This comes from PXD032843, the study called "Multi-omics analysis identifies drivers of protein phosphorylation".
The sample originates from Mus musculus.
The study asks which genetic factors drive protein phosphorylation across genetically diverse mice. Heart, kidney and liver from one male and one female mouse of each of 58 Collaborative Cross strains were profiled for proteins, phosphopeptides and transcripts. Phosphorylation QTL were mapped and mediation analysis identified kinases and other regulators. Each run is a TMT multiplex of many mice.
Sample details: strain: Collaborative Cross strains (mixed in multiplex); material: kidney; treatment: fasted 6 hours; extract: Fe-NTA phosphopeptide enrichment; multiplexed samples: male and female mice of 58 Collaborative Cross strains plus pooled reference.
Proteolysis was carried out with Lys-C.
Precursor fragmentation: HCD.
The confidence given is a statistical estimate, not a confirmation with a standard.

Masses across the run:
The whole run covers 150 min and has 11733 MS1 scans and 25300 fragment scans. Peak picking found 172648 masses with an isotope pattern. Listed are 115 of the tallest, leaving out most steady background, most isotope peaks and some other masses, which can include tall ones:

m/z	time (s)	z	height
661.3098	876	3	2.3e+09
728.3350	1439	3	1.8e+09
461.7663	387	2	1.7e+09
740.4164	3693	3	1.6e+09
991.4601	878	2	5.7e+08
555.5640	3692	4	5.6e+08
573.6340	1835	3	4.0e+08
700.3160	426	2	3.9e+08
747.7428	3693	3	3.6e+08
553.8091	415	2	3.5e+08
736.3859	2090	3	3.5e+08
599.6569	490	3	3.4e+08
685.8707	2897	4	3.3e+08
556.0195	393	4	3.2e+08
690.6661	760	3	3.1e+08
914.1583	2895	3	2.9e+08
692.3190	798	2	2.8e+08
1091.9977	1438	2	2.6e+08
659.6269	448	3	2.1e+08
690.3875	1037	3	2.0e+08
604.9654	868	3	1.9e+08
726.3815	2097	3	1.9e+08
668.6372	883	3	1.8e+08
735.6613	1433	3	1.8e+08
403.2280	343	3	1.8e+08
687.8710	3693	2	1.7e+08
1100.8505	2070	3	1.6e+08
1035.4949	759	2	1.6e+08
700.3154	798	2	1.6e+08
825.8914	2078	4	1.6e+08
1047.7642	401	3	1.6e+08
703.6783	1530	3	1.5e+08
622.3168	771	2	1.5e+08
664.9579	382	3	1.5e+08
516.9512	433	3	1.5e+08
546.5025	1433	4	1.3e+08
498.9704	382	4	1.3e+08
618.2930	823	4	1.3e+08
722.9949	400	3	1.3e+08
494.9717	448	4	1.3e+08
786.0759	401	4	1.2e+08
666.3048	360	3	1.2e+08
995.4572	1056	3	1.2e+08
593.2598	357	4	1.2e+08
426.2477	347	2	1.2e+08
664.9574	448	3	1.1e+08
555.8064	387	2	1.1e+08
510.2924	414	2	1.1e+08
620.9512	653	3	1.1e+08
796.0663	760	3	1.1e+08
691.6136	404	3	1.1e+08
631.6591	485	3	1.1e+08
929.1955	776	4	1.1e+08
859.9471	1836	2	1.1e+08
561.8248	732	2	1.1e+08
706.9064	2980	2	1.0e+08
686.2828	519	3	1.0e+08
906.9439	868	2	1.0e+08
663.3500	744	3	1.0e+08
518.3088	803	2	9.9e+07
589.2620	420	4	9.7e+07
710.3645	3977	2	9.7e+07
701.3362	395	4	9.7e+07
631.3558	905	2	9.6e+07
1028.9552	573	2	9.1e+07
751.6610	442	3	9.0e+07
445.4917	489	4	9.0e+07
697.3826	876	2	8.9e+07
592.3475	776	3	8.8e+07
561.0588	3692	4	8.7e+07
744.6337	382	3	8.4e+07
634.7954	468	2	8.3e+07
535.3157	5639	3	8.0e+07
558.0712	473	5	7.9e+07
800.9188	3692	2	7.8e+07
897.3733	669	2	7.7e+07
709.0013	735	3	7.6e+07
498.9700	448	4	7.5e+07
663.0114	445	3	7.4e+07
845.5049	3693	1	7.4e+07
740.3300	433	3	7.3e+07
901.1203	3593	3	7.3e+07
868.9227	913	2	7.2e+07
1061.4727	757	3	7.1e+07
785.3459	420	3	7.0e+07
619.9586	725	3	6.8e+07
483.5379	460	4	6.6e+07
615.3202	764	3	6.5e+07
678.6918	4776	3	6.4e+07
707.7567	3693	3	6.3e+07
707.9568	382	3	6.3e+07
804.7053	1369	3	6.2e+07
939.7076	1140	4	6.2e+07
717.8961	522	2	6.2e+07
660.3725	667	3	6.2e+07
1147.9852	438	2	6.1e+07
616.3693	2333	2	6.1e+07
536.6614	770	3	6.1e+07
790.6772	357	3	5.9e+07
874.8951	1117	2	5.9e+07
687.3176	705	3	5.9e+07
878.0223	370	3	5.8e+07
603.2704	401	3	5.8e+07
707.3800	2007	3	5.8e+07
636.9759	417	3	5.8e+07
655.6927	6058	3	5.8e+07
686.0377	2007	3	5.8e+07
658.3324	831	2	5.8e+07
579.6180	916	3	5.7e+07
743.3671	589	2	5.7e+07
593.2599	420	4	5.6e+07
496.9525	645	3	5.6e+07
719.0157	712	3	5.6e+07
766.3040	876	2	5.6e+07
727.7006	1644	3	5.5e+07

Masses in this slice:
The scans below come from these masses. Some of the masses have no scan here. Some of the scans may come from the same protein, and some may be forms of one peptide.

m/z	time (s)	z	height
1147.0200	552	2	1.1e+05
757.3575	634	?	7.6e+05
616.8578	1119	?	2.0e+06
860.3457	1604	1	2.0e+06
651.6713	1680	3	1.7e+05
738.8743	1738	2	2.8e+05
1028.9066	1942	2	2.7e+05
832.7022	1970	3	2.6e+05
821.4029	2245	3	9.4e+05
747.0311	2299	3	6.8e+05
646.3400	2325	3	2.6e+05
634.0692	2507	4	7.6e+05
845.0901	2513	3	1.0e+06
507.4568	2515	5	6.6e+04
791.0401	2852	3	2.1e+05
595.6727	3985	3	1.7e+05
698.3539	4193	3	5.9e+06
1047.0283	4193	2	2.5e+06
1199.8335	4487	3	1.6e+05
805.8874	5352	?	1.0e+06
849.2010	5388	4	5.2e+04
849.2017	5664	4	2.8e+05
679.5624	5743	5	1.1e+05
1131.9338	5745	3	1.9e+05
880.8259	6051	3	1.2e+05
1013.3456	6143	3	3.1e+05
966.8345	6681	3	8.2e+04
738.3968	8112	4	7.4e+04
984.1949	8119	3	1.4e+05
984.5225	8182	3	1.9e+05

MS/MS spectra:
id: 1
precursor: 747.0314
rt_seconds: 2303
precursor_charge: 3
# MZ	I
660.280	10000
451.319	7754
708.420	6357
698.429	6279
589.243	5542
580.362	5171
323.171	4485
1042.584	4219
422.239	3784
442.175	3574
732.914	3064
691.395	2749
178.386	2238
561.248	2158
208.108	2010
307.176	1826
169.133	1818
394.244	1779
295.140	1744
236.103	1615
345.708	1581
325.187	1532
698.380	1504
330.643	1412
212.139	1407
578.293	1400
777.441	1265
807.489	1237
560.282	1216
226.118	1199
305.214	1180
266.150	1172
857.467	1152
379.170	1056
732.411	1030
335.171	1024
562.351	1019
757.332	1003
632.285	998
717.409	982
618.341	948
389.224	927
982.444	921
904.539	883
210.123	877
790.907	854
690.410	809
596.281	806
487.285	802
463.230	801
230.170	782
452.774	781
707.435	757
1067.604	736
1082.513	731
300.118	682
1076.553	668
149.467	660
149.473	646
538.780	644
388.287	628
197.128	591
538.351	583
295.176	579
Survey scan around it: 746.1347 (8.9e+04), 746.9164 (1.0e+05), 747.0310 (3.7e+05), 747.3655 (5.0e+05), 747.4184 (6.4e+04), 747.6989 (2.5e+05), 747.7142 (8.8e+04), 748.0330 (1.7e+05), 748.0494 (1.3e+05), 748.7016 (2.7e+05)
Fragment annotation: none made
Candidates: no peptide assigned

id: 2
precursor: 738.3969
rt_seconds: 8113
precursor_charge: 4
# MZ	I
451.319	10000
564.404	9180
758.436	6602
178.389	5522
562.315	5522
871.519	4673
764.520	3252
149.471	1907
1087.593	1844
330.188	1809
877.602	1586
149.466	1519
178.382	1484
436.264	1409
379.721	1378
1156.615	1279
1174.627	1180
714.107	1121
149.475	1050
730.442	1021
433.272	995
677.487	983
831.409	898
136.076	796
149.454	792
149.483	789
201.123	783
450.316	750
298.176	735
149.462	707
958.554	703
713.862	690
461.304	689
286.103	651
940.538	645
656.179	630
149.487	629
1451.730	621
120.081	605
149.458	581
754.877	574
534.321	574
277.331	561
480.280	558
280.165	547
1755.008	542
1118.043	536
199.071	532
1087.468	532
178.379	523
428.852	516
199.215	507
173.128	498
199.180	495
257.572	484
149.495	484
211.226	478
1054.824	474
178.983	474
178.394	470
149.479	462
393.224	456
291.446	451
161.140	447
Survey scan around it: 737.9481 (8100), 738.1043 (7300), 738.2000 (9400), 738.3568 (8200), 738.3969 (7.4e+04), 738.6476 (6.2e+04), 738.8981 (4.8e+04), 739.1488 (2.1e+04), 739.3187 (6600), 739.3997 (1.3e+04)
Fragment annotation: y1 +K[+304.2071] at 451.32, y2 +I at 564.40, y3 +L at 677.49, y4 +S at 764.52, y5 +L at 877.60, b1 +[+304.2071]-Q at 433.27, b2 +E at 562.32, b4 +PV at 758.44, b5 +I at 871.52, b6 +S at 958.55, b7 +E at 1087.59, b8 +S at 1174.63, b10 +YN at 1451.73, b6-H2O at 940.54, b8-H2O at 1156.62, a2 at 534.32, a4 at 730.44, internal IS-CO at 173.13, internal IS at 201.12, internal PSI-H2O at 280.17, internal PSI at 298.18, Imm-Y at 136.08
Candidates:
#1 [+304.2071]-QEPVISESYNGST[+79.9663]PSILSLIK[+304.2071] (0.55)
#2 [+304.2071]-QEPVISESYNGSTPS[+79.9663]ILSLIK[+304.2071] (0.20)
#3 [+304.2071]-QEPVISESYNGS[+79.9663]TPSILSLIK[+304.2071] (0.20)
The fragments leave the site open.
From: DmX-like protein 1 (Dmxl1, Q6PNC0)

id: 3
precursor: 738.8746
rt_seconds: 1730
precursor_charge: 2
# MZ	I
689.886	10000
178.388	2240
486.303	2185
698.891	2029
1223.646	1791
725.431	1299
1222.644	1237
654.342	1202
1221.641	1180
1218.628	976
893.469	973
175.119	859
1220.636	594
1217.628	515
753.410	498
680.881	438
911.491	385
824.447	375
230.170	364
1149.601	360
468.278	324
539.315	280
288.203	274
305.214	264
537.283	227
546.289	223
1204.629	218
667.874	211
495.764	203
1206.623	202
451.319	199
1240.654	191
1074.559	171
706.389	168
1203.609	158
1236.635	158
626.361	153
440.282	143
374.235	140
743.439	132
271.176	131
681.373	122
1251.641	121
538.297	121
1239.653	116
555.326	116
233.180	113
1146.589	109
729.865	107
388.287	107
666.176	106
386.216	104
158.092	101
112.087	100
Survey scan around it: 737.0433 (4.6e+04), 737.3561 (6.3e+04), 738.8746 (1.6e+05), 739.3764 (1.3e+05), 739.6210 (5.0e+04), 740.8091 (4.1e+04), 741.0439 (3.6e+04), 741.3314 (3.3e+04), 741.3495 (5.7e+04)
Fragment annotation: y1 +R at 175.12, y2 +L at 288.20, y4 +PT at 486.30, b1 +[+304.2071]-Y at 468.28, b2 +A at 539.32, b3 +D at 654.34, b4 +V at 753.41, b5 +A at 824.45, y1-NH3 at 158.09, y2-NH3 at 271.18, y5-H3PO4 at 555.33, y7-H3PO4 at 725.43, y9-H3PO4 at 911.49, b6-H3PO4 at 893.47, a1 at 440.28, precursor-H3PO4(2+) at 689.89, precursor-H2O(2+) at 729.87, Imm-R-NH3 at 112.09, intact tag at 305.21
Candidates:
#1 [+304.2071]-YADVAS[+79.9663]PTLR (0.99)
From: Neuron navigator 2 (Nav2, V9GXT3)

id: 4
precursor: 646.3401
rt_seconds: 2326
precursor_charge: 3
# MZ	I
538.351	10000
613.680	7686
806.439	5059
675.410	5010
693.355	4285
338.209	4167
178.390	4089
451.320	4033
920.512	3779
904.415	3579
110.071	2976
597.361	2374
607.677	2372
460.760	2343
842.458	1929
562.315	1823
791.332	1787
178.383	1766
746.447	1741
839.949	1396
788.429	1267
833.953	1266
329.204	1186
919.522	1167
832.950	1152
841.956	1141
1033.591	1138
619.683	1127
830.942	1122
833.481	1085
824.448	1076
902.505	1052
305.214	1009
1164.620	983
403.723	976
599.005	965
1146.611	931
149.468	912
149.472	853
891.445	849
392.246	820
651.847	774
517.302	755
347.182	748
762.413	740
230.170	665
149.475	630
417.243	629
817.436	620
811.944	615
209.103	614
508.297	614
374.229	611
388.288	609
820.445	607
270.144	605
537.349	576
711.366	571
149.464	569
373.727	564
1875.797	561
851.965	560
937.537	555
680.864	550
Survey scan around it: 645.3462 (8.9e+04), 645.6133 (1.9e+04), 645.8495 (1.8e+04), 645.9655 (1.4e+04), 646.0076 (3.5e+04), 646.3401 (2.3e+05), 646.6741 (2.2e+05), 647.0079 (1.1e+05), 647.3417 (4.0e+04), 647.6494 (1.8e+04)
Fragment annotation: y1 +K[+304.2071] at 451.32, y2 +S at 538.35, y3 +H at 675.41, y3(2+) at 338.21, y4 +A at 746.45, y4(2+) at 373.73, y5 +S at 833.48, y5(2+) at 417.24, y6 +S at 920.51, y6(2+) at 460.76, y7 +I at 1033.59, y7(2+) at 517.30, b1 +[+304.2071]-S at 392.25, b4 +TS[+79.9663]M at 791.33, b5 +L at 904.42, y3-H2O(2+) at 329.20, y6-H2O at 902.51, y7-H2O(2+) at 508.30, b3-H3PO4 at 562.32, b4-H3PO4 at 693.36, b5-H3PO4 at 806.44, b6-H3PO4 at 919.52, b9-H3PO4 at 1164.62, precursor-H3PO4(3+) at 613.68, internal AH at 209.10, Imm-H at 110.07, intact tag at 305.21
Candidates:
#1 [+304.2071]-STS[+79.9663]MLISSAHSK[+304.2071] (0.55)
#2 [+304.2071]-ST[+79.9663]SMLISSAHSK[+304.2071] (0.35)
#3 [+304.2071]-S[+79.9663]TSMLISSAHSK[+304.2071] (0.10)
The fragments leave the site open.
From: DmX-like protein 1 (Dmxl1, Q6PNC0)

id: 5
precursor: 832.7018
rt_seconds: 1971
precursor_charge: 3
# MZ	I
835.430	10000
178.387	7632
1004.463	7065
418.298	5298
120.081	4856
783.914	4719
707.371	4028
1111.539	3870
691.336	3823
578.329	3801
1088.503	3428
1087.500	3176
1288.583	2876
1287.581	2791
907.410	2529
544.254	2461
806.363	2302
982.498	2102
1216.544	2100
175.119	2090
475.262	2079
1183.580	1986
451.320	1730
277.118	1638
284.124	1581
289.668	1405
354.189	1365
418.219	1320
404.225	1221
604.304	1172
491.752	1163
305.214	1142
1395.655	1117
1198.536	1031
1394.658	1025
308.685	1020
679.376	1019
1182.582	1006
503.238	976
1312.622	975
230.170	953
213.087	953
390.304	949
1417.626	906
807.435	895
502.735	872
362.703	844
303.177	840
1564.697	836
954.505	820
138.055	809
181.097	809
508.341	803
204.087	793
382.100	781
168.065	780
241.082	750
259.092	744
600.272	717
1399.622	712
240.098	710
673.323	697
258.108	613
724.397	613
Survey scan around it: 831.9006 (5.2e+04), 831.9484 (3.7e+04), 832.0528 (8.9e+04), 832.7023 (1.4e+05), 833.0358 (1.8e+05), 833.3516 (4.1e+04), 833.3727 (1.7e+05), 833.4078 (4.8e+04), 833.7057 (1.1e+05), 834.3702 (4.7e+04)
Fragment annotation: y1 +R at 175.12, y2 +Q at 303.18, y3 +T at 404.23, y4 +A at 475.26, y5 +E at 604.30, y6 +S at 691.34, y7 +D at 806.36, y8 +T at 907.41, y9 +P at 1004.46, y9(2+) at 502.74, b1 +[+304.2071]-I at 418.30, b2 +C[+57.0215] at 578.33, b3 +E at 707.37, b4 +Q at 835.43, b5 +F at 982.50, b6 +E at 1111.54, b7 +A at 1182.58, y6-H2O at 673.32, y10-H3PO4 at 1087.50, y10-H3PO4(2+) at 544.25, y11-H3PO4 at 1216.54, y12-H3PO4 at 1287.58, b9-H3PO4 at 1394.66, a1 at 390.30, a3 at 679.38, a4 at 807.44, a5 at 954.51, internal EQ-H2O at 240.10, internal EQ at 258.11, internal FE at 277.12, internal AET[+79.9663] at 382.10, Imm-F at 120.08, intact tag at 305.21, y9(2+) iso1 at 503.24, y10-H3PO4 iso1 at 1088.50, y12-H3PO4 iso1 at 1288.58, b9-H3PO4 iso1 at 1395.66
Candidates:
#1 [+304.2071]-IC[+57.0215]EQFEAET[+79.9663]PTDSEATQR (0.99)
From: Peroxisomal biogenesis factor 19 (Pex19, Q8VCI5)

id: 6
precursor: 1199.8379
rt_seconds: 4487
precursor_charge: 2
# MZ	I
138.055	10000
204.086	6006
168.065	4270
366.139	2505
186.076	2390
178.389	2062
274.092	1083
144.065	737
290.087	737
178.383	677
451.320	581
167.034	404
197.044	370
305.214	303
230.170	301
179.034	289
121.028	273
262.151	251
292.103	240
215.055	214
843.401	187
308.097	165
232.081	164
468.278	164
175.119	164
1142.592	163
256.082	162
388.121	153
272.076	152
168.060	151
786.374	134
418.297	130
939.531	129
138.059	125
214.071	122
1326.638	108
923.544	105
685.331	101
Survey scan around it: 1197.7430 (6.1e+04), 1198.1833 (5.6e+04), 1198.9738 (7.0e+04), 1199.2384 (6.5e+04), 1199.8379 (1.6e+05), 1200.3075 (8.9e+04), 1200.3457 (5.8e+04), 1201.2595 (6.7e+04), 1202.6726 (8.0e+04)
Fragment annotation: none made
Candidates: unknown

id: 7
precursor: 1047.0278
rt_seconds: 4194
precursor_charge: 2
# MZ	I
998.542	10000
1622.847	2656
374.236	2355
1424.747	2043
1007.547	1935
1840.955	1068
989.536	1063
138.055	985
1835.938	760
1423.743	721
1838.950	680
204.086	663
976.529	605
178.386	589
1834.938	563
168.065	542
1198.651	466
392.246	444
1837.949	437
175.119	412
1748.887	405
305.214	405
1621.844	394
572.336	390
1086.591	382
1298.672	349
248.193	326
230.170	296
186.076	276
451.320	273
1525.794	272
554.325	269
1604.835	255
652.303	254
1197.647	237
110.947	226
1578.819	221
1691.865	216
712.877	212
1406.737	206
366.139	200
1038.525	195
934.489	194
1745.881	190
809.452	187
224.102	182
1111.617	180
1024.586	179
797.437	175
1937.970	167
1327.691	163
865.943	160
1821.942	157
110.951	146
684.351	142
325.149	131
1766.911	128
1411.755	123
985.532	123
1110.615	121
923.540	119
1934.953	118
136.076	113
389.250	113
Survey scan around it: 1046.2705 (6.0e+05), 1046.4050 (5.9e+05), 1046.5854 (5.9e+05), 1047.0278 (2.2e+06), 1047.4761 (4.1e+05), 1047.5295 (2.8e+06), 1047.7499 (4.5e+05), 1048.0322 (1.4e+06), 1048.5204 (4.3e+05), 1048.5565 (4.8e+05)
Fragment annotation: y1 +R at 175.12, y3 +TL at 389.25, y7 at 809.45, y10 +STI at 1110.62, y11 +S at 1197.65, y13 +PE at 1423.74, y15 +PT at 1621.84, b3-H3PO4 at 572.34, b3-H2O at 652.30, Imm-Y at 136.08, intact tag at 305.21
Candidates:
#1 [+304.2071]-S[+79.9663]PTPESSTIASYVTLR (0.85)
#2 something unlisted (0.15)
From: Pleckstrin homology domain containing, family A member 5 (Plekha5, E9Q6H8)

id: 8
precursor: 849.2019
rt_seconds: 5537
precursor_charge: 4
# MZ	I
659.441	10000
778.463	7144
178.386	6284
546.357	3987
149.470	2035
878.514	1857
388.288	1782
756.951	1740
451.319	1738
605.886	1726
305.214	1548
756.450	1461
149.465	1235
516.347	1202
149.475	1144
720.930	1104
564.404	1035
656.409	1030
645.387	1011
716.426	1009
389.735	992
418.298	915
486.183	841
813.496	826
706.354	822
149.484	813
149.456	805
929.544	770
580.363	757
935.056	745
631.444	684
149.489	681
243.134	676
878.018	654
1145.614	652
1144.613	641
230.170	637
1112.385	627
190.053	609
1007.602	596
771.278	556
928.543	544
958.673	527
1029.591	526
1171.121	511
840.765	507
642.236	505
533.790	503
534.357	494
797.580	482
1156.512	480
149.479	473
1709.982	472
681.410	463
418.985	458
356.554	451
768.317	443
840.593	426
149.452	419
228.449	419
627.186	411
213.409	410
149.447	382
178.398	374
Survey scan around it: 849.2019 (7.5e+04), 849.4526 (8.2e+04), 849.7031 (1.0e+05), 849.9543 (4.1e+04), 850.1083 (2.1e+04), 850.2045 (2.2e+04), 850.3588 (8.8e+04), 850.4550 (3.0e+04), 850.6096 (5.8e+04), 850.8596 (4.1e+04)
Fragment annotation: y1 +K[+304.2071] at 451.32, y2 +E at 580.36, y3 +T at 681.41, y4 +P at 778.46, y4(2+) at 389.74, y5(2+) +K[+304.2071] at 605.89, y6(2+) +T at 656.41, y7(2+) +E at 720.93, y8(2+) +A at 756.45, b1 +[+304.2071]-L at 418.30, b2 +Q at 546.36, b3 +I at 659.44, b6 +PGD at 928.54, b7 +T at 1029.59, b8 +D at 1144.61, a3 at 631.44, internal EI at 243.13, internal PGDTD at 486.18, internal TK[+304.2071]-H2O at 516.35, internal TK[+304.2071] at 534.36, intact tag at 305.21, y8(2+) iso1 at 756.95, b8 iso1 at 1145.61
Candidates:
#1 [+304.2071]-LQIPGDTDSS[+79.9663]EIELAETK[+304.2071]PTEK[+304.2071] (0.50)
#2 [+304.2071]-LQIPGDTDS[+79.9663]SEIELAETK[+304.2071]PTEK[+304.2071] (0.45)
The fragments leave the site open.
From: Solute carrier organic anion transporter family member 1A6 (Slco1a6, Q99J94)

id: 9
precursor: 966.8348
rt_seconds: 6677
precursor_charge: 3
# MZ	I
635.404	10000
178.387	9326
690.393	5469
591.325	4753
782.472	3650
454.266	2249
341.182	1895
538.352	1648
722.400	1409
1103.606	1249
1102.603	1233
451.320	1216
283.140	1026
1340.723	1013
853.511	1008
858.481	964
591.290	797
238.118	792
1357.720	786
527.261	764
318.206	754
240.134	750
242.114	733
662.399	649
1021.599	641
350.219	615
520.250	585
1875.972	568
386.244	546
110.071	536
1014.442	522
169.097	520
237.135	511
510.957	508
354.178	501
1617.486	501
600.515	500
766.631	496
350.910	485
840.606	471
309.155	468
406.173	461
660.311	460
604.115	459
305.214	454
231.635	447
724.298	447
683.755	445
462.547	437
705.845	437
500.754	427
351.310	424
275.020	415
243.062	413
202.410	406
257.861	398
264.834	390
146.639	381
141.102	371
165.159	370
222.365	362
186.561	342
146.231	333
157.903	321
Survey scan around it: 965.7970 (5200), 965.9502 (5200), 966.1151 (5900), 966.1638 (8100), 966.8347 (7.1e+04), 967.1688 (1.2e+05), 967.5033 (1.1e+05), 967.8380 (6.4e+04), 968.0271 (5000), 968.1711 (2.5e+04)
Fragment annotation: y1 +K[+304.2071] at 451.32, y2 +S at 538.35, y3 +P at 635.40, y3(2+) at 318.21, y4 +F at 782.47, y5 +A at 853.51, y7 +PA at 1021.60, b2 +[+42.0106]-AQ at 242.11, b3 +V at 341.18, b4 +L at 454.27, b5 +H at 591.33, b6 +V at 690.39, b8 +PA at 858.48, b10 +PF at 1102.60, b13 +PGT at 1357.72, y12-H3PO4(2+) at 722.40, a6 at 662.40, internal PA-CO at 141.10, internal PA at 169.10, internal HV at 237.14, internal PAA at 240.13, internal PGQ at 283.14, internal VLH at 350.22, internal PGQA at 354.18, Imm-H at 110.07, intact tag at 305.21, b10 iso1 at 1103.61
Candidates:
#1 [+42.0106]-AQVLHVPAPFPGTPGQAS[+79.9663]PAAFPSK[+304.2071] (0.99)
From: KN motif and ankyrin repeat domain-containing protein 2 (Kank2, Q8BX02)

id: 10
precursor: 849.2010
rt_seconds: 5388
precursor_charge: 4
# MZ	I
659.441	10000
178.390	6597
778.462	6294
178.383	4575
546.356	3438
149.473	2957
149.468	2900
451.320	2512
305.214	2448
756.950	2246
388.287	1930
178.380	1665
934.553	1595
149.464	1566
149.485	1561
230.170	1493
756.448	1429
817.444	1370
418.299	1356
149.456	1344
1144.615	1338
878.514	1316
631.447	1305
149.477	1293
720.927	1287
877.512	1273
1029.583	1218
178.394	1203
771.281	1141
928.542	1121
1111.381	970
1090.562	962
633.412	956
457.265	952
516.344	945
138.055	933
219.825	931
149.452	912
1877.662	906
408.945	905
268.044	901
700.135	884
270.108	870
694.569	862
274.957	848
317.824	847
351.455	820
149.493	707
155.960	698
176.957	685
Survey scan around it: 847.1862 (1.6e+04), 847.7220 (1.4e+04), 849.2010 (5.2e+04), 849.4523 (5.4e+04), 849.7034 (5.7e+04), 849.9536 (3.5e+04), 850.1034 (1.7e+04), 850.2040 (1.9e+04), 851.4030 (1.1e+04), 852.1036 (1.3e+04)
Fragment annotation: y1 +K[+304.2071] at 451.32, y4 +PTE at 778.46, y7(2+) +ETK[+304.2071] at 720.93, y8(2+) +A at 756.45, y10(2+) +EL at 877.51, b1 +[+304.2071]-L at 418.30, b2 +Q at 546.36, b3 +I at 659.44, b6 +PGD at 928.54, b7 +T at 1029.58, b8 +D at 1144.62, a3 at 631.45, internal PGD at 270.11, intact tag at 305.21, y8(2+) iso1 at 756.95
Candidates:
#1 [+304.2071]-LQIPGDTDSS[+79.9663]EIELAETK[+304.2071]PTEK[+304.2071] (0.60)
#2 [+304.2071]-LQIPGDTDS[+79.9663]SEIELAETK[+304.2071]PTEK[+304.2071] (0.35)
The fragments leave the site open.
From: Solute carrier organic anion transporter family member 1A6 (Slco1a6, Q99J94)

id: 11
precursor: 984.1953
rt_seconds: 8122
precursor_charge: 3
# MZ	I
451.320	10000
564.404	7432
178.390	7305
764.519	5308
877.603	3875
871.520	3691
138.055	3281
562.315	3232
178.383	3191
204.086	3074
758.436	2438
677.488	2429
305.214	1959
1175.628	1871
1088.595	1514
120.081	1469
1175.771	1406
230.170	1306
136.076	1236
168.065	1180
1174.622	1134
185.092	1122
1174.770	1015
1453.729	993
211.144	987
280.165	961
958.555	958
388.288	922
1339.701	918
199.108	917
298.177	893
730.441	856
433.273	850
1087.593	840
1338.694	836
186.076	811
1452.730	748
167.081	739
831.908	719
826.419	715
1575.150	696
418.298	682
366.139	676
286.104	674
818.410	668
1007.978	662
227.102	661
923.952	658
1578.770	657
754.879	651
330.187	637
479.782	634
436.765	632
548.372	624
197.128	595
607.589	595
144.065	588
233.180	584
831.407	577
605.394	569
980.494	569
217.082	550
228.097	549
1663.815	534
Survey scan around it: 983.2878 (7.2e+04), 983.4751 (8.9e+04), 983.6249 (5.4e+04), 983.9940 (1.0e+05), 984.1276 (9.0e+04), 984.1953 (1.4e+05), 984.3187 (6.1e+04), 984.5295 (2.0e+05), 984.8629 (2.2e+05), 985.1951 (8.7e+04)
Fragment annotation: y1 +K[+304.2071] at 451.32, y2 +I at 564.40, y3 +L at 677.49, y4 +S at 764.52, y5 +L at 877.60, y8 +PSI at 1174.77, b1 +[+304.2071]-Q at 433.27, b2 +E at 562.32, b4 +PV at 758.44, b5 +I at 871.52, b6 +S at 958.56, b7 +E at 1087.59, b8 +S at 1174.62, b12-NH3 at 1578.77, a4 at 730.44, internal PS-H2O at 167.08, internal PS at 185.09, internal PV at 197.13, internal EP-CO at 199.11, internal SE at 217.08, internal EP at 227.10, internal PSI-H2O at 280.17, internal PSI at 298.18, Imm-Y at 136.08, intact tag at 305.21, y8 iso1 at 1175.77
Candidates:
#1 [+304.2071]-QEPVISESYNGST[+79.9663]PSILSLIK[+304.2071] (0.70)
#2 [+304.2071]-QEPVISESYNGS[+79.9663]TPSILSLIK[+304.2071] (0.20)
#3 [+304.2071]-QEPVISESY[+79.9663]NGSTPSILSLIK[+304.2071] (0.05)
The fragments leave the site open.
From: DmX-like protein 1 (Dmxl1, Q6PNC0)

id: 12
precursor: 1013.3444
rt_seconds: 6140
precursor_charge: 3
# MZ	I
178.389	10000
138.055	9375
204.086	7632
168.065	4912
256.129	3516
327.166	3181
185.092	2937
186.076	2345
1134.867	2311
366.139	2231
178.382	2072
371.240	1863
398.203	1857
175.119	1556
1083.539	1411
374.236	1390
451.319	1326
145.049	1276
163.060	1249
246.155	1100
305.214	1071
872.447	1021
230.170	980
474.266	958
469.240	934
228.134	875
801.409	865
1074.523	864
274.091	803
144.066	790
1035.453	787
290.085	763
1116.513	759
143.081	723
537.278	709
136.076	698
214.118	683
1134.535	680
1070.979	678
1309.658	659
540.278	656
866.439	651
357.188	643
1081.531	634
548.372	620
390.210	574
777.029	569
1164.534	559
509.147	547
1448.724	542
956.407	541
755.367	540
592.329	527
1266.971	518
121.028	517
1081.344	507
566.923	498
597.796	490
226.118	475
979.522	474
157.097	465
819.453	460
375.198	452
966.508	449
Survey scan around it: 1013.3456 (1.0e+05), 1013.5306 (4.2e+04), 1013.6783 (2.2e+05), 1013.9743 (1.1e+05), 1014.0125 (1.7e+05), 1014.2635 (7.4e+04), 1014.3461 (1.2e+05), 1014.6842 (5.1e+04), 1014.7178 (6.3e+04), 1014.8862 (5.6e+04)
Fragment annotation: none made
Candidates: not identified

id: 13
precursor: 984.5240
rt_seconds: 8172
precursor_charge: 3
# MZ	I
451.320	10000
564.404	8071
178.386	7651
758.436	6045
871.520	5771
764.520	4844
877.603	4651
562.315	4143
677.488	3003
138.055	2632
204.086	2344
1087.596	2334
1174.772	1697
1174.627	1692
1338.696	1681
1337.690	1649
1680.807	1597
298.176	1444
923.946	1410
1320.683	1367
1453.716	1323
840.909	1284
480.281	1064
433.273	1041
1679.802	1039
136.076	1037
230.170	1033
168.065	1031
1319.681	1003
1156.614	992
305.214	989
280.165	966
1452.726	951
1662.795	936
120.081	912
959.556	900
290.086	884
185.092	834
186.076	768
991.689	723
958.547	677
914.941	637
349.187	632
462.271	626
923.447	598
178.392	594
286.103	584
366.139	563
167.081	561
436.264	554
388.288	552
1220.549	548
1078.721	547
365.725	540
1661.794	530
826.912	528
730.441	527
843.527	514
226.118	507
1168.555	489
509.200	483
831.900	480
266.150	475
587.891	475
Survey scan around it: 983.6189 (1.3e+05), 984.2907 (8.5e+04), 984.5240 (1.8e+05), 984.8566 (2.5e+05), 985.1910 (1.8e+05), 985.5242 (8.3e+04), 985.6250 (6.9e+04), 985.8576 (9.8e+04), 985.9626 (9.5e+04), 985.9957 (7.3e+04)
Fragment annotation: y1 +K[+304.2071] at 451.32, y2 +I at 564.40, y3 +L at 677.49, y4 +S at 764.52, y5 +L at 877.60, y8 +PSI at 1174.77, y8(2+) at 587.89, b1 +[+304.2071]-Q at 433.27, b2 +E at 562.32, b4 +PV at 758.44, b5 +I at 871.52, b6 +S at 958.55, b7 +E at 1087.60, b8 +S at 1174.63, b9 +Y at 1337.69, b10 +N[+0.9840] at 1452.73, b8-H2O at 1156.61, b9-H2O at 1319.68, b13-H3PO4 at 1679.80, a4 at 730.44, a5 at 843.53, internal PS-H2O at 167.08, internal PS at 185.09, internal PSI-H2O at 280.17, internal PSI at 298.18, Imm-Y at 136.08, intact tag at 305.21, b9-H2O iso1 at 1320.68, b9 iso1 at 1338.70, b10 iso1 at 1453.72, b13-H3PO4 iso1 at 1680.81
Candidates:
#1 [+304.2071]-QEPVISESYN[+0.9840]GST[+79.9663]PSILSLIK[+304.2071] (0.85)
#2 something unlisted (0.15)
From: DmX-like protein 1 (Dmxl1, Q6PNC0)

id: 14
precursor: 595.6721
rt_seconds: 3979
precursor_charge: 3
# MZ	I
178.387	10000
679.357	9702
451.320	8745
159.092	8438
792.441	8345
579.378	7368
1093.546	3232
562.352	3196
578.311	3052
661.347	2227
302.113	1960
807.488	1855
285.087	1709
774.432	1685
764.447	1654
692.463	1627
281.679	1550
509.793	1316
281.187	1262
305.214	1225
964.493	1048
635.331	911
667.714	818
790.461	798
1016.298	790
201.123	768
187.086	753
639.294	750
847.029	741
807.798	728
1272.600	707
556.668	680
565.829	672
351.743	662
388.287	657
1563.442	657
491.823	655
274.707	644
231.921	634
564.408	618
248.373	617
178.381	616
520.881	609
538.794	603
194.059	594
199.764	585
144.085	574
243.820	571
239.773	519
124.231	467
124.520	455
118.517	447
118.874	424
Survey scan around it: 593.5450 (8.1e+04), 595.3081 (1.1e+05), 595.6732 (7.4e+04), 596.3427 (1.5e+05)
Fragment annotation: y1 +K[+304.2071] at 451.32, y2 +Q at 579.38, y3 +I at 692.46, y4 +D at 807.49, b3 +[+304.2071]-SAD at 578.31, b4 +T at 679.36, b5 +L at 792.44, b7 +WD at 1093.55, y2-NH3 at 562.35, y2-NH3(2+) at 281.68, y4-NH3 at 790.46, b4-H2O at 661.35, b5-H2O at 774.43, a5 at 764.45, internal WD at 302.11, Imm-W at 159.09, intact tag at 305.21
Candidates:
#1 [+304.2071]-SADTLWDIQK[+304.2071] (0.98)
From: L-lactate dehydrogenase B chain (Ldhb, P16125)

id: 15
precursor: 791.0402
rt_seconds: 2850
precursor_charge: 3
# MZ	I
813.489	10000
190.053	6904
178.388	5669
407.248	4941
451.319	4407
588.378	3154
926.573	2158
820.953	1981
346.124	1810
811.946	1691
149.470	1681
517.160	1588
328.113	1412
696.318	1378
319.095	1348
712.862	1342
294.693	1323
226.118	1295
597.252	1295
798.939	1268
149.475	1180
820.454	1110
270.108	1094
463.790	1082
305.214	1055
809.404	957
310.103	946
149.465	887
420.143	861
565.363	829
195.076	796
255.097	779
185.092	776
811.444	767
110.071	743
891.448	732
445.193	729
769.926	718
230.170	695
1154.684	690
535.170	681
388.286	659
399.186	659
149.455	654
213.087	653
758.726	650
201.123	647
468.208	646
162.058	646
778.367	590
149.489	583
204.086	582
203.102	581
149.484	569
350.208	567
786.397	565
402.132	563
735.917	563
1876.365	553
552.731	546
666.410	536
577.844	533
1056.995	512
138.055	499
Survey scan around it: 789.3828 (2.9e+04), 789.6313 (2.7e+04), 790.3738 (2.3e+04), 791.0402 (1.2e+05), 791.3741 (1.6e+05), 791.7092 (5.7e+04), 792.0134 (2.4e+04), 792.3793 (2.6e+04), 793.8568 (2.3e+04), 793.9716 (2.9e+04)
Fragment annotation: y1 +K[+304.2071] at 451.32, y2 +H at 588.38, y2(2+) at 294.69, y4 +PQ at 813.49, y4(2+) at 407.25, y5 +L at 926.57, y5(2+) at 463.79, y7 +EV at 1154.68, y7(2+) at 577.84, b1 +[+42.0106]-M[+15.9949] at 190.05, b2 +E at 319.10, b3 +T at 420.14, b4 +D at 535.17, y3-NH3(2+) at 350.21, y11-H3PO4(2+) at 769.93, y12-H3PO4(2+) at 820.45, b2-CH4SO at 255.10, b3-H2O at 402.13, b4-H2O at 517.16, a1 at 162.06, internal VT at 201.12, internal PQ at 226.12, internal ETD-H2O at 328.11, internal ETD at 346.12, internal ETDV at 445.19, Imm-H at 110.07, intact tag at 305.21, y12-H3PO4(2+) iso1 at 820.95
Candidates:
#1 [+42.0106]-M[+15.9949]ETDVTS[+79.9663]DTVEVLPQHK[+304.2071] (0.65)
#2 [+42.0106]-M[+15.9949]ETDVTSDT[+79.9663]VEVLPQHK[+304.2071] (0.25)
The fragments leave the site open.
From: Acyl-CoA dehydrogenase family member 11 (Acad11, Q80XL6)

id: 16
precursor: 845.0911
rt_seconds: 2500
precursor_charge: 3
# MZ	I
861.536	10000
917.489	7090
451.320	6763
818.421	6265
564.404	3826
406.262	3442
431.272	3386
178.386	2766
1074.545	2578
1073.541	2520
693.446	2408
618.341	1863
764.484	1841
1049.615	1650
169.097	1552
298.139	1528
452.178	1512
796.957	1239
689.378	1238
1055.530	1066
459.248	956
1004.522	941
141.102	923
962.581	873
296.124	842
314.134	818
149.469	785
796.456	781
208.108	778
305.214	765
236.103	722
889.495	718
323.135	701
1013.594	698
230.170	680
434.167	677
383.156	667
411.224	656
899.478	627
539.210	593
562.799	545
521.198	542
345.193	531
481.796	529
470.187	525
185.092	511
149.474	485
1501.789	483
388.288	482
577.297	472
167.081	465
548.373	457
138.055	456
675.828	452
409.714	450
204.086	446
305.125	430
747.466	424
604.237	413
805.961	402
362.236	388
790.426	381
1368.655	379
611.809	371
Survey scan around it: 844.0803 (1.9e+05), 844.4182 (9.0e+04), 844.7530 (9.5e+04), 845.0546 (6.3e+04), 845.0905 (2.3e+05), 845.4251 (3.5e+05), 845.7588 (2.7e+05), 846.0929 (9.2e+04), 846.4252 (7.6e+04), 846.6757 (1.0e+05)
Fragment annotation: y1 +K[+304.2071] at 451.32, y2 +L at 564.40, y3 +E at 693.45, y4 +A at 764.48, y5 +P at 861.54, y5(2+) at 431.27, y6 +T at 962.58, y6(2+) at 481.80, y7 +S at 1049.62, b1 +[+304.2071]-T at 406.26, b3 +PD at 618.34, b4 +A at 689.38, b5 +E at 818.42, b6 +V at 917.49, b7 +S at 1004.52, b6-H2O at 899.48, b8-H3PO4 at 1073.54, a5 at 790.43, a6 at 889.50, internal PA-CO at 141.10, internal PS-H2O at 167.08, internal PA at 169.10, internal PS at 185.09, internal PSE-H2O at 296.12, internal PAE at 298.14, internal PSE at 314.13, internal PAEL at 411.22, intact tag at 305.21, b8-H3PO4 iso1 at 1074.55
Candidates:
#1 [+304.2071]-TPDAEVSS[+79.9663]PSESTPAELK[+304.2071] (0.85)
#2 [+304.2071]-TPDAEVSSPS[+79.9663]ESTPAELK[+304.2071] (0.15)
The fragments leave the site open.
From: Uncharacterized protein C7orf57 homolog (Gm11992, Q5SS90)

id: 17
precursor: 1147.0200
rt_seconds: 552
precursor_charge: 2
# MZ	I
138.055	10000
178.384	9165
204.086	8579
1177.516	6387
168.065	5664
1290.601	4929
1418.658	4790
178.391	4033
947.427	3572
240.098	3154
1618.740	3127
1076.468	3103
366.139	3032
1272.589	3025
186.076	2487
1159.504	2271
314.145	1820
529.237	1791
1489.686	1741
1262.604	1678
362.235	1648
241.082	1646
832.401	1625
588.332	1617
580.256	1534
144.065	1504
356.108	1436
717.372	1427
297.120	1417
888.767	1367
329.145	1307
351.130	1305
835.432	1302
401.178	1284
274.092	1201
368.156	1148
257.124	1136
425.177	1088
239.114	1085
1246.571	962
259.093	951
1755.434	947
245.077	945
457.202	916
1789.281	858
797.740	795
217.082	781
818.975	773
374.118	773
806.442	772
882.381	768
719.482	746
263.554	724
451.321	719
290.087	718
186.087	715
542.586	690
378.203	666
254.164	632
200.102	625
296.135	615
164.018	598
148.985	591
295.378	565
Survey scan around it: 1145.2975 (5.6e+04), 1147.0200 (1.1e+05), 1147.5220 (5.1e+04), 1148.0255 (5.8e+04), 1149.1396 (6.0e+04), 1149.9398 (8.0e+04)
Fragment annotation: b1 +[+304.2071]-G at 362.24, b3 +PE at 588.33, b4 +E at 717.37, b5 +D at 832.40, b6 +D at 947.43, b7 +E at 1076.47, b8 +T at 1177.52, b9 +I at 1290.60, b10 +Q at 1418.66, b11 +A at 1489.69, b12 +E at 1618.74, y2-NH3 at 217.08, y4-H2O at 401.18, y5-H2O at 529.24, b8-H2O at 1159.50, b9-H2O at 1272.59, a9 at 1262.60, internal QQG at 314.15, internal QAE at 329.15, internal EED-H2O at 356.11, internal EED at 374.12, internal QAEQ at 457.20
Candidates:
#1 [+304.2071]-GPEEDDETIQAEQQQGQS (0.99)
From: Evolutionarily conserved signaling intermediate in Toll pathway, mitochondrial (Ecsit, Q9QZH6)

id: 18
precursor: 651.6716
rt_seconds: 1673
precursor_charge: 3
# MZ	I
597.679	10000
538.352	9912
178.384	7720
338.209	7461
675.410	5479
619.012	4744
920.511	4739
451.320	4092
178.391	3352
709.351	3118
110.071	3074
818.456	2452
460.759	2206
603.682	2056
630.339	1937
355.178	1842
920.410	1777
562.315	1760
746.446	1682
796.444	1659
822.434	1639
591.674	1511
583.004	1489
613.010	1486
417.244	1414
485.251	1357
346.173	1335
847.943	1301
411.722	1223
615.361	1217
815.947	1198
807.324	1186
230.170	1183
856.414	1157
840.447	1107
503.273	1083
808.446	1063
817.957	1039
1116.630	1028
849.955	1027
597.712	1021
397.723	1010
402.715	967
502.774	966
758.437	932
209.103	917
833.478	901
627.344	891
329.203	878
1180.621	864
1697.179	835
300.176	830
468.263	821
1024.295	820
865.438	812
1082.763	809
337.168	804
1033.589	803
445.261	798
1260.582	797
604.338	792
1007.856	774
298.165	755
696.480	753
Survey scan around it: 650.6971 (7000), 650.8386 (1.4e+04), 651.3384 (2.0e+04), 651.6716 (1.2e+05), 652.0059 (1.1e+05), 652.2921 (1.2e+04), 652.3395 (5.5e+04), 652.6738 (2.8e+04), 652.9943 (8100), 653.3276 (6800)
Fragment annotation: y1 +K[+304.2071] at 451.32, y2 +S at 538.35, y3 +H at 675.41, y3(2+) at 338.21, y4 +A at 746.45, y5 +S at 833.48, y5(2+) at 417.24, y6 +S at 920.51, y6(2+) at 460.76, y7 +I at 1033.59, b4 at 807.32, b5 +L at 920.41, y3-H2O(2+) at 329.20, b3-H3PO4 at 562.32, b4-H3PO4 at 709.35, b5-H3PO4 at 822.43, b5-CH4SO at 856.41, b9-H3PO4 at 1180.62, b9-H2O at 1260.58, precursor-H3PO4(3+) at 619.01, precursor-CH4SO(3+) at 630.34, internal AH at 209.10, Imm-H at 110.07
Candidates:
#1 [+304.2071]-S[+79.9663]TSM[+15.9949]LISSAHSK[+304.2071] (0.55)
#2 [+304.2071]-STS[+79.9663]M[+15.9949]LISSAHSK[+304.2071] (0.25)
#3 [+304.2071]-ST[+79.9663]SM[+15.9949]LISSAHSK[+304.2071] (0.20)
The fragments leave the site open.
From: DmX-like protein 1 (Dmxl1, Q6PNC0)

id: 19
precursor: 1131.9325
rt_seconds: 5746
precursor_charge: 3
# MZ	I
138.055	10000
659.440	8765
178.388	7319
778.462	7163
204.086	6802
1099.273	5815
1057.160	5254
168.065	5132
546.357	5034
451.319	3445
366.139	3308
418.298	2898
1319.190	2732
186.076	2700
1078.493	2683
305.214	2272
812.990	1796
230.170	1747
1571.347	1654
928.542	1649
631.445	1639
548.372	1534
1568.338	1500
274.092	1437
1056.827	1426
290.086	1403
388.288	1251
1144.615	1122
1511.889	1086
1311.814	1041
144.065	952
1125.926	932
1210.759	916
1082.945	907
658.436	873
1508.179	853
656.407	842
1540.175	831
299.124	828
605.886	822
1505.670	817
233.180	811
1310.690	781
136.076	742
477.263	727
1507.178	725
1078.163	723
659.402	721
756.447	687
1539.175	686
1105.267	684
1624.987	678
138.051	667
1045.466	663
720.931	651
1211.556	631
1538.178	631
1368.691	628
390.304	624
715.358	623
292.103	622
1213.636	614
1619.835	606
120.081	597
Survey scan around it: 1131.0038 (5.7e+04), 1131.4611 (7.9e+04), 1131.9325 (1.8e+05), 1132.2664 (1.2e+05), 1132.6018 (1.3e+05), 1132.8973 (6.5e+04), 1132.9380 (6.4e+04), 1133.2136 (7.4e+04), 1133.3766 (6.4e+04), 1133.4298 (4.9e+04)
Fragment annotation: y1 +K[+304.2071] at 451.32, y4 +PTE at 778.46, y5 +K[+304.2071] at 1210.76, y5(2+) at 605.89, y6 +T at 1311.81, y6(2+) at 656.41, y7(2+) +E at 720.93, y8 +A at 1511.89, y8(2+) at 756.45, y9 +L at 1624.99, y9(2+) at 812.99, b1 +[+304.2071]-L at 418.30, b2 +Q at 546.36, b3 +I at 659.44, b6 +PGD at 928.54, b8 +TD at 1144.62, y19-H3PO4(2+) at 1319.19, b9-H3PO4 at 1213.64, a1 at 390.30, a3 at 631.45, precursor-H3PO4(3+) at 1099.27, precursor-H2O(3+) at 1125.93, intact tag at 305.21
Candidates:
#1 [+304.2071]-LQIPGDTDS[+79.9663]SEIELAETK[+304.2071]PTEK[+304.2071] (0.65)
#2 [+304.2071]-LQIPGDTDSS[+79.9663]EIELAETK[+304.2071]PTEK[+304.2071] (0.25)
#3 [+304.2071]-LQIPGDT[+79.9663]DSSEIELAETK[+304.2071]PTEK[+304.2071] (0.05)
The fragments leave the site open.
From: Solute carrier organic anion transporter family member 1A6 (Slco1a6, Q99J94)

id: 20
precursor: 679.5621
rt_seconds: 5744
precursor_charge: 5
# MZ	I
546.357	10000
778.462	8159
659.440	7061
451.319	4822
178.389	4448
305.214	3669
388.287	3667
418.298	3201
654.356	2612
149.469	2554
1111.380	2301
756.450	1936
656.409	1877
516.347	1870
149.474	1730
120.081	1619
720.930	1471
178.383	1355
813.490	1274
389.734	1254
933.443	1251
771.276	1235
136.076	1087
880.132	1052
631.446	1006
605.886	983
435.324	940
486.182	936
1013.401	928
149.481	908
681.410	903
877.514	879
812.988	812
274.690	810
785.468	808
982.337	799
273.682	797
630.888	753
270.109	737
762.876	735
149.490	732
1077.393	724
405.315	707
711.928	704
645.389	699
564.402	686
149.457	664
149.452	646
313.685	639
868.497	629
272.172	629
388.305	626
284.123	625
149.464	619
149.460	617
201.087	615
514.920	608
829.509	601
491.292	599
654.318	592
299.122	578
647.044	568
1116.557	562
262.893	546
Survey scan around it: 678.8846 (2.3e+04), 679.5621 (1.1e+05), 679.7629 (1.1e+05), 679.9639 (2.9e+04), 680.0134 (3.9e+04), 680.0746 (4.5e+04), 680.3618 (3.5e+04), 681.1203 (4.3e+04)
Fragment annotation: y1 +K[+304.2071] at 451.32, y3 +TE at 681.41, y4 +P at 778.46, y4(2+) at 389.73, y5(2+) +K[+304.2071] at 605.89, y6(2+) +T at 656.41, y7(2+) +E at 720.93, y8(2+) +A at 756.45, y9(2+) +L at 812.99, y10(2+) +E at 877.51, b1 +[+304.2071]-L at 418.30, b2 +Q at 546.36, b3 +I at 659.44, y7-H2O(2+) at 711.93, a3 at 631.45, internal AE at 201.09, internal PGD at 270.11, internal PGDTD at 486.18, intact tag at 305.21, y9(2+) iso1 at 813.49
Candidates:
#1 [+304.2071]-LQIPGDTDS[+79.9663]SEIELAETK[+304.2071]PTEK[+304.2071] (0.35)
#2 [+304.2071]-LQIPGDT[+79.9663]DSSEIELAETK[+304.2071]PTEK[+304.2071] (0.35)
#3 [+304.2071]-LQIPGDTDSS[+79.9663]EIELAETK[+304.2071]PTEK[+304.2071] (0.30)
The fragments leave the site open.
From: Solute carrier organic anion transporter family member 1A6 (Slco1a6, Q99J94)

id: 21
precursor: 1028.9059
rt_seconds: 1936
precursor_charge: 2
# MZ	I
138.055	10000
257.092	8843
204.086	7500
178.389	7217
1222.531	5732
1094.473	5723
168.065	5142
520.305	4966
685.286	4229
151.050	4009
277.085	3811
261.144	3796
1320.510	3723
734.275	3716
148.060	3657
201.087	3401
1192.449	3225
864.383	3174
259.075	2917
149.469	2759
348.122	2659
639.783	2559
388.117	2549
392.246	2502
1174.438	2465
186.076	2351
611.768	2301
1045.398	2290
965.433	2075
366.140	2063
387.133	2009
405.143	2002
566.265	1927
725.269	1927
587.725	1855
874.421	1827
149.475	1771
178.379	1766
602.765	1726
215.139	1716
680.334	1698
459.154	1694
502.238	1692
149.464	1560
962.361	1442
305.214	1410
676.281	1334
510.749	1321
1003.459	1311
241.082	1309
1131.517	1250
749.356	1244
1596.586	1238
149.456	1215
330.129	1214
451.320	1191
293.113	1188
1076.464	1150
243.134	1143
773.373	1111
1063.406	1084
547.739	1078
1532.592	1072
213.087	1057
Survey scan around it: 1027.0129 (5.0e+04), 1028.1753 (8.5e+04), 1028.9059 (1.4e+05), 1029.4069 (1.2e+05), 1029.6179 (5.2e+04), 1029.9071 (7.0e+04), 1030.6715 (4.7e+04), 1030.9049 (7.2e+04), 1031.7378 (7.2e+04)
Fragment annotation: y1 +E at 148.06, y2 +L at 261.14, b1 +[+304.2071]-S at 392.25, b2 +Q at 520.31, b3 +C[+57.0215] at 680.33, b5 +S[+79.9663]D at 962.36, b6 +T at 1063.41, b7 +E at 1192.45, b8 +Q at 1320.51, b10 +M[+15.9949]E at 1596.59, y2-H2O at 243.13, b4-H3PO4 at 749.36, b5-H3PO4 at 864.38, b6-H3PO4 at 965.43, b6-H2O at 1045.40, b7-H3PO4 at 1094.47, b7-H2O at 1174.44, b8-H3PO4 at 1222.53, b10-CH4SO at 1532.59, internal EAE at 330.13, internal M[+15.9949]EA at 348.12, internal EQM[+15.9949]-H2O at 387.13, internal EQM[+15.9949] at 405.14, intact tag at 305.21
Candidates:
#1 [+304.2071]-SQC[+57.0215]S[+79.9663]DTEQM[+15.9949]EAELE (0.99)
From: Monoacylglycerol lipase ABHD2 (Abhd2, Q9QXM0)

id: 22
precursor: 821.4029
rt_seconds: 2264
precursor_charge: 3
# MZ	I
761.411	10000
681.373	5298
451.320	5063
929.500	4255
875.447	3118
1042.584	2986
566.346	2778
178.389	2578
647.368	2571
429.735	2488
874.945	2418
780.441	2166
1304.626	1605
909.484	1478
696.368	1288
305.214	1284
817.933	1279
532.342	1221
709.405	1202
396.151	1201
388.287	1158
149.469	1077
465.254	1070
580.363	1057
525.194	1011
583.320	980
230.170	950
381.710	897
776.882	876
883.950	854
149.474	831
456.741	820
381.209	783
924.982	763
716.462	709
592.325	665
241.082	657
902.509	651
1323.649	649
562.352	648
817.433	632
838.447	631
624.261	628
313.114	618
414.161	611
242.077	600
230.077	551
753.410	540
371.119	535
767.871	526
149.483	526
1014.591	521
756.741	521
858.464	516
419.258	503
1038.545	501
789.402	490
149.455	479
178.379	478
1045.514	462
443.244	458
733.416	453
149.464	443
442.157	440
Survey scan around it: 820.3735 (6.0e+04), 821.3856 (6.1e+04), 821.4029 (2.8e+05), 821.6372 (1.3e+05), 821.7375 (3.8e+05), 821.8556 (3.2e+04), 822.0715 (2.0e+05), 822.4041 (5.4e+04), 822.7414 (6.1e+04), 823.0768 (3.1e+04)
Fragment annotation: y1 +K[+304.2071] at 451.32, y2 +D at 566.35, y3 +D at 681.37, y4 +V at 780.44, y5 +E at 909.48, b2 +[+304.2071]-GG at 419.26, b3 +I at 532.34, b4 +D at 647.37, b5 +N at 761.41, b6 +P at 858.46, b7 +A at 929.50, b8 +I at 1042.58, a5 at 733.42, a8 at 1014.59, internal DN at 230.08, intact tag at 305.21
Candidates:
#1 [+304.2071]-GGIDNPAITS[+79.9663]DQEVDDK[+304.2071] (0.70)
#2 [+304.2071]-GGIDNPAIT[+79.9663]SDQEVDDK[+304.2071] (0.25)
The fragments leave the site open.
From: Rho GTPase-activating protein 5 (Arhgap5, P97393)

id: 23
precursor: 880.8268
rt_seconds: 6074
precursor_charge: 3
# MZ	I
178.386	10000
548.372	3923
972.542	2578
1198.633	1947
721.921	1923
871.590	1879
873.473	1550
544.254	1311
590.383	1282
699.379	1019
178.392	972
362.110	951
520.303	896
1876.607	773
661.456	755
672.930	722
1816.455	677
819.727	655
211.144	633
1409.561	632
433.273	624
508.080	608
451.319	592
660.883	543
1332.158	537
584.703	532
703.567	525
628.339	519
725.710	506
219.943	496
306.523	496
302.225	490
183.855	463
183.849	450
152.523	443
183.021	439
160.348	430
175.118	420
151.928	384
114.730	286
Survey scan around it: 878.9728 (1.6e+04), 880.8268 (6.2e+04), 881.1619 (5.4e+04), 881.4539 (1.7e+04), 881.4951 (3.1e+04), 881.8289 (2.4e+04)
Fragment annotation: y1 +K[+304.2071] at 451.32, y2 +P at 548.37, y3 +L at 661.46, y5 +PL at 871.59, y10(2+) at 721.92, b1 +[+304.2071]-Q at 433.27, b2 +S at 520.30, b6 at 873.47, b7 +V at 972.54, b9 +PE at 1198.63, y10-H3PO4(2+) at 672.93, internal PPS[+79.9663] at 362.11
Candidates:
#1 [+304.2071]-QSPGAQVPEPPS[+79.9663]PLPLLPK[+304.2071] (0.98)
From: Zinc finger BED domain-containing protein 3 (Zbed3, Q9D0L1)

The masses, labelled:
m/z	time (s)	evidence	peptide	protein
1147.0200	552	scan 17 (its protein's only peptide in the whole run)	[+304.2071]-GPEEDDETIQAEQQQGQS	Ecsit (rests on one peptide)
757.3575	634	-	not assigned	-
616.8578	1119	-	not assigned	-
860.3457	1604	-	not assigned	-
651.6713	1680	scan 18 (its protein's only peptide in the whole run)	[+304.2071]-S[+79.9663]TSM[+15.9949]LISSAHSK[+304.2071] (site uncertain)	Dmxl1 (rests on one peptide)
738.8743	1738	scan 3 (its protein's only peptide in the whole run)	[+304.2071]-YADVAS[+79.9663]PTLR	Nav2 (rests on one peptide)
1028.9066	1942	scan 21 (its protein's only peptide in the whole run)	[+304.2071]-SQC[+57.0215]S[+79.9663]DTEQM[+15.9949]EAELE	Abhd2 (rests on one peptide)
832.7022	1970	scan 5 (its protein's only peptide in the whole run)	[+304.2071]-IC[+57.0215]EQFEAET[+79.9663]PTDSEATQR	Pex19 (rests on one peptide)
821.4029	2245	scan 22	[+304.2071]-GGIDNPAITS[+79.9663]DQEVDDK[+304.2071] (site uncertain)	Arhgap5
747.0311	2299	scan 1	not assigned	-
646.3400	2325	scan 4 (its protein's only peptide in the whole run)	[+304.2071]-STS[+79.9663]MLISSAHSK[+304.2071] (site uncertain)	Dmxl1 (rests on one peptide)
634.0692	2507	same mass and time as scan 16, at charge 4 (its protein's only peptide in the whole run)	[+304.2071]-TPDAEVSS[+79.9663]PSESTPAELK[+304.2071] (site uncertain)	Gm11992 (rests on one peptide)
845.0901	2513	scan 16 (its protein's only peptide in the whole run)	[+304.2071]-TPDAEVSS[+79.9663]PSESTPAELK[+304.2071] (site uncertain)	Gm11992 (rests on one peptide)
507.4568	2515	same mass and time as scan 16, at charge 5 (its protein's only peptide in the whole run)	[+304.2071]-TPDAEVSS[+79.9663]PSESTPAELK[+304.2071] (site uncertain)	Gm11992 (rests on one peptide)
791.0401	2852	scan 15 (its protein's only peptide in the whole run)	[+42.0106]-M[+15.9949]ETDVTS[+79.9663]DTVEVLPQHK[+304.2071] (site uncertain)	Acad11 (rests on one peptide)
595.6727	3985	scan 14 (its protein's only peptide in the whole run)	[+304.2071]-SADTLWDIQK[+304.2071]	Ldhb (rests on one peptide)
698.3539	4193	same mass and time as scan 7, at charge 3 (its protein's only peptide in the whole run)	[+304.2071]-S[+79.9663]PTPESSTIASYVTLR	Plekha5 (rests on one peptide)
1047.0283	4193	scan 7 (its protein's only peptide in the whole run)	[+304.2071]-S[+79.9663]PTPESSTIASYVTLR	Plekha5 (rests on one peptide)
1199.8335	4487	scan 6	not assigned	-
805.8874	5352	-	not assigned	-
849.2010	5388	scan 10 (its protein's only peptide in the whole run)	[+304.2071]-LQIPGDTDSS[+79.9663]EIELAETK[+304.2071]PTEK[+304.2071] (site uncertain)	Slco1a6 (rests on one peptide)
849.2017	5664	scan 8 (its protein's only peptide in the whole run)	[+304.2071]-LQIPGDTDSS[+79.9663]EIELAETK[+304.2071]PTEK[+304.2071] (site uncertain)	Slco1a6 (rests on one peptide)
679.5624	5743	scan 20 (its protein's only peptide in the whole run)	[+304.2071]-LQIPGDTDS[+79.9663]SEIELAETK[+304.2071]PTEK[+304.2071] (site uncertain)	Slco1a6 (rests on one peptide)
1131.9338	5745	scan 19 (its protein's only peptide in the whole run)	[+304.2071]-LQIPGDTDS[+79.9663]SEIELAETK[+304.2071]PTEK[+304.2071] (site uncertain)	Slco1a6 (rests on one peptide)
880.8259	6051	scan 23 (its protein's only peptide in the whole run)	[+304.2071]-QSPGAQVPEPPS[+79.9663]PLPLLPK[+304.2071]	Zbed3 (rests on one peptide)
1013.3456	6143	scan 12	not assigned	-
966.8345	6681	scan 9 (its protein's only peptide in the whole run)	[+42.0106]-AQVLHVPAPFPGTPGQAS[+79.9663]PAAFPSK[+304.2071]	Kank2 (rests on one peptide)
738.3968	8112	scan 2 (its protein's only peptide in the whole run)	[+304.2071]-QEPVISESYNGST[+79.9663]PSILSLIK[+304.2071] (site uncertain)	Dmxl1 (rests on one peptide)
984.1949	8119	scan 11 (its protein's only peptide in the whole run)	[+304.2071]-QEPVISESYNGST[+79.9663]PSILSLIK[+304.2071] (site uncertain)	Dmxl1 (rests on one peptide)
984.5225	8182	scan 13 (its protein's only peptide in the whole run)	[+304.2071]-QEPVISESYN[+0.9840]GST[+79.9663]PSILSLIK[+304.2071]	Dmxl1 (rests on one peptide)

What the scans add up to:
- Scans 2, 4, 11, 13 and 18: 2 peptides of DmX-like protein 1 (Dmxl1, Q6PNC0). These scans cover residues 570-581 and 1244-1264 of its 3013 residues.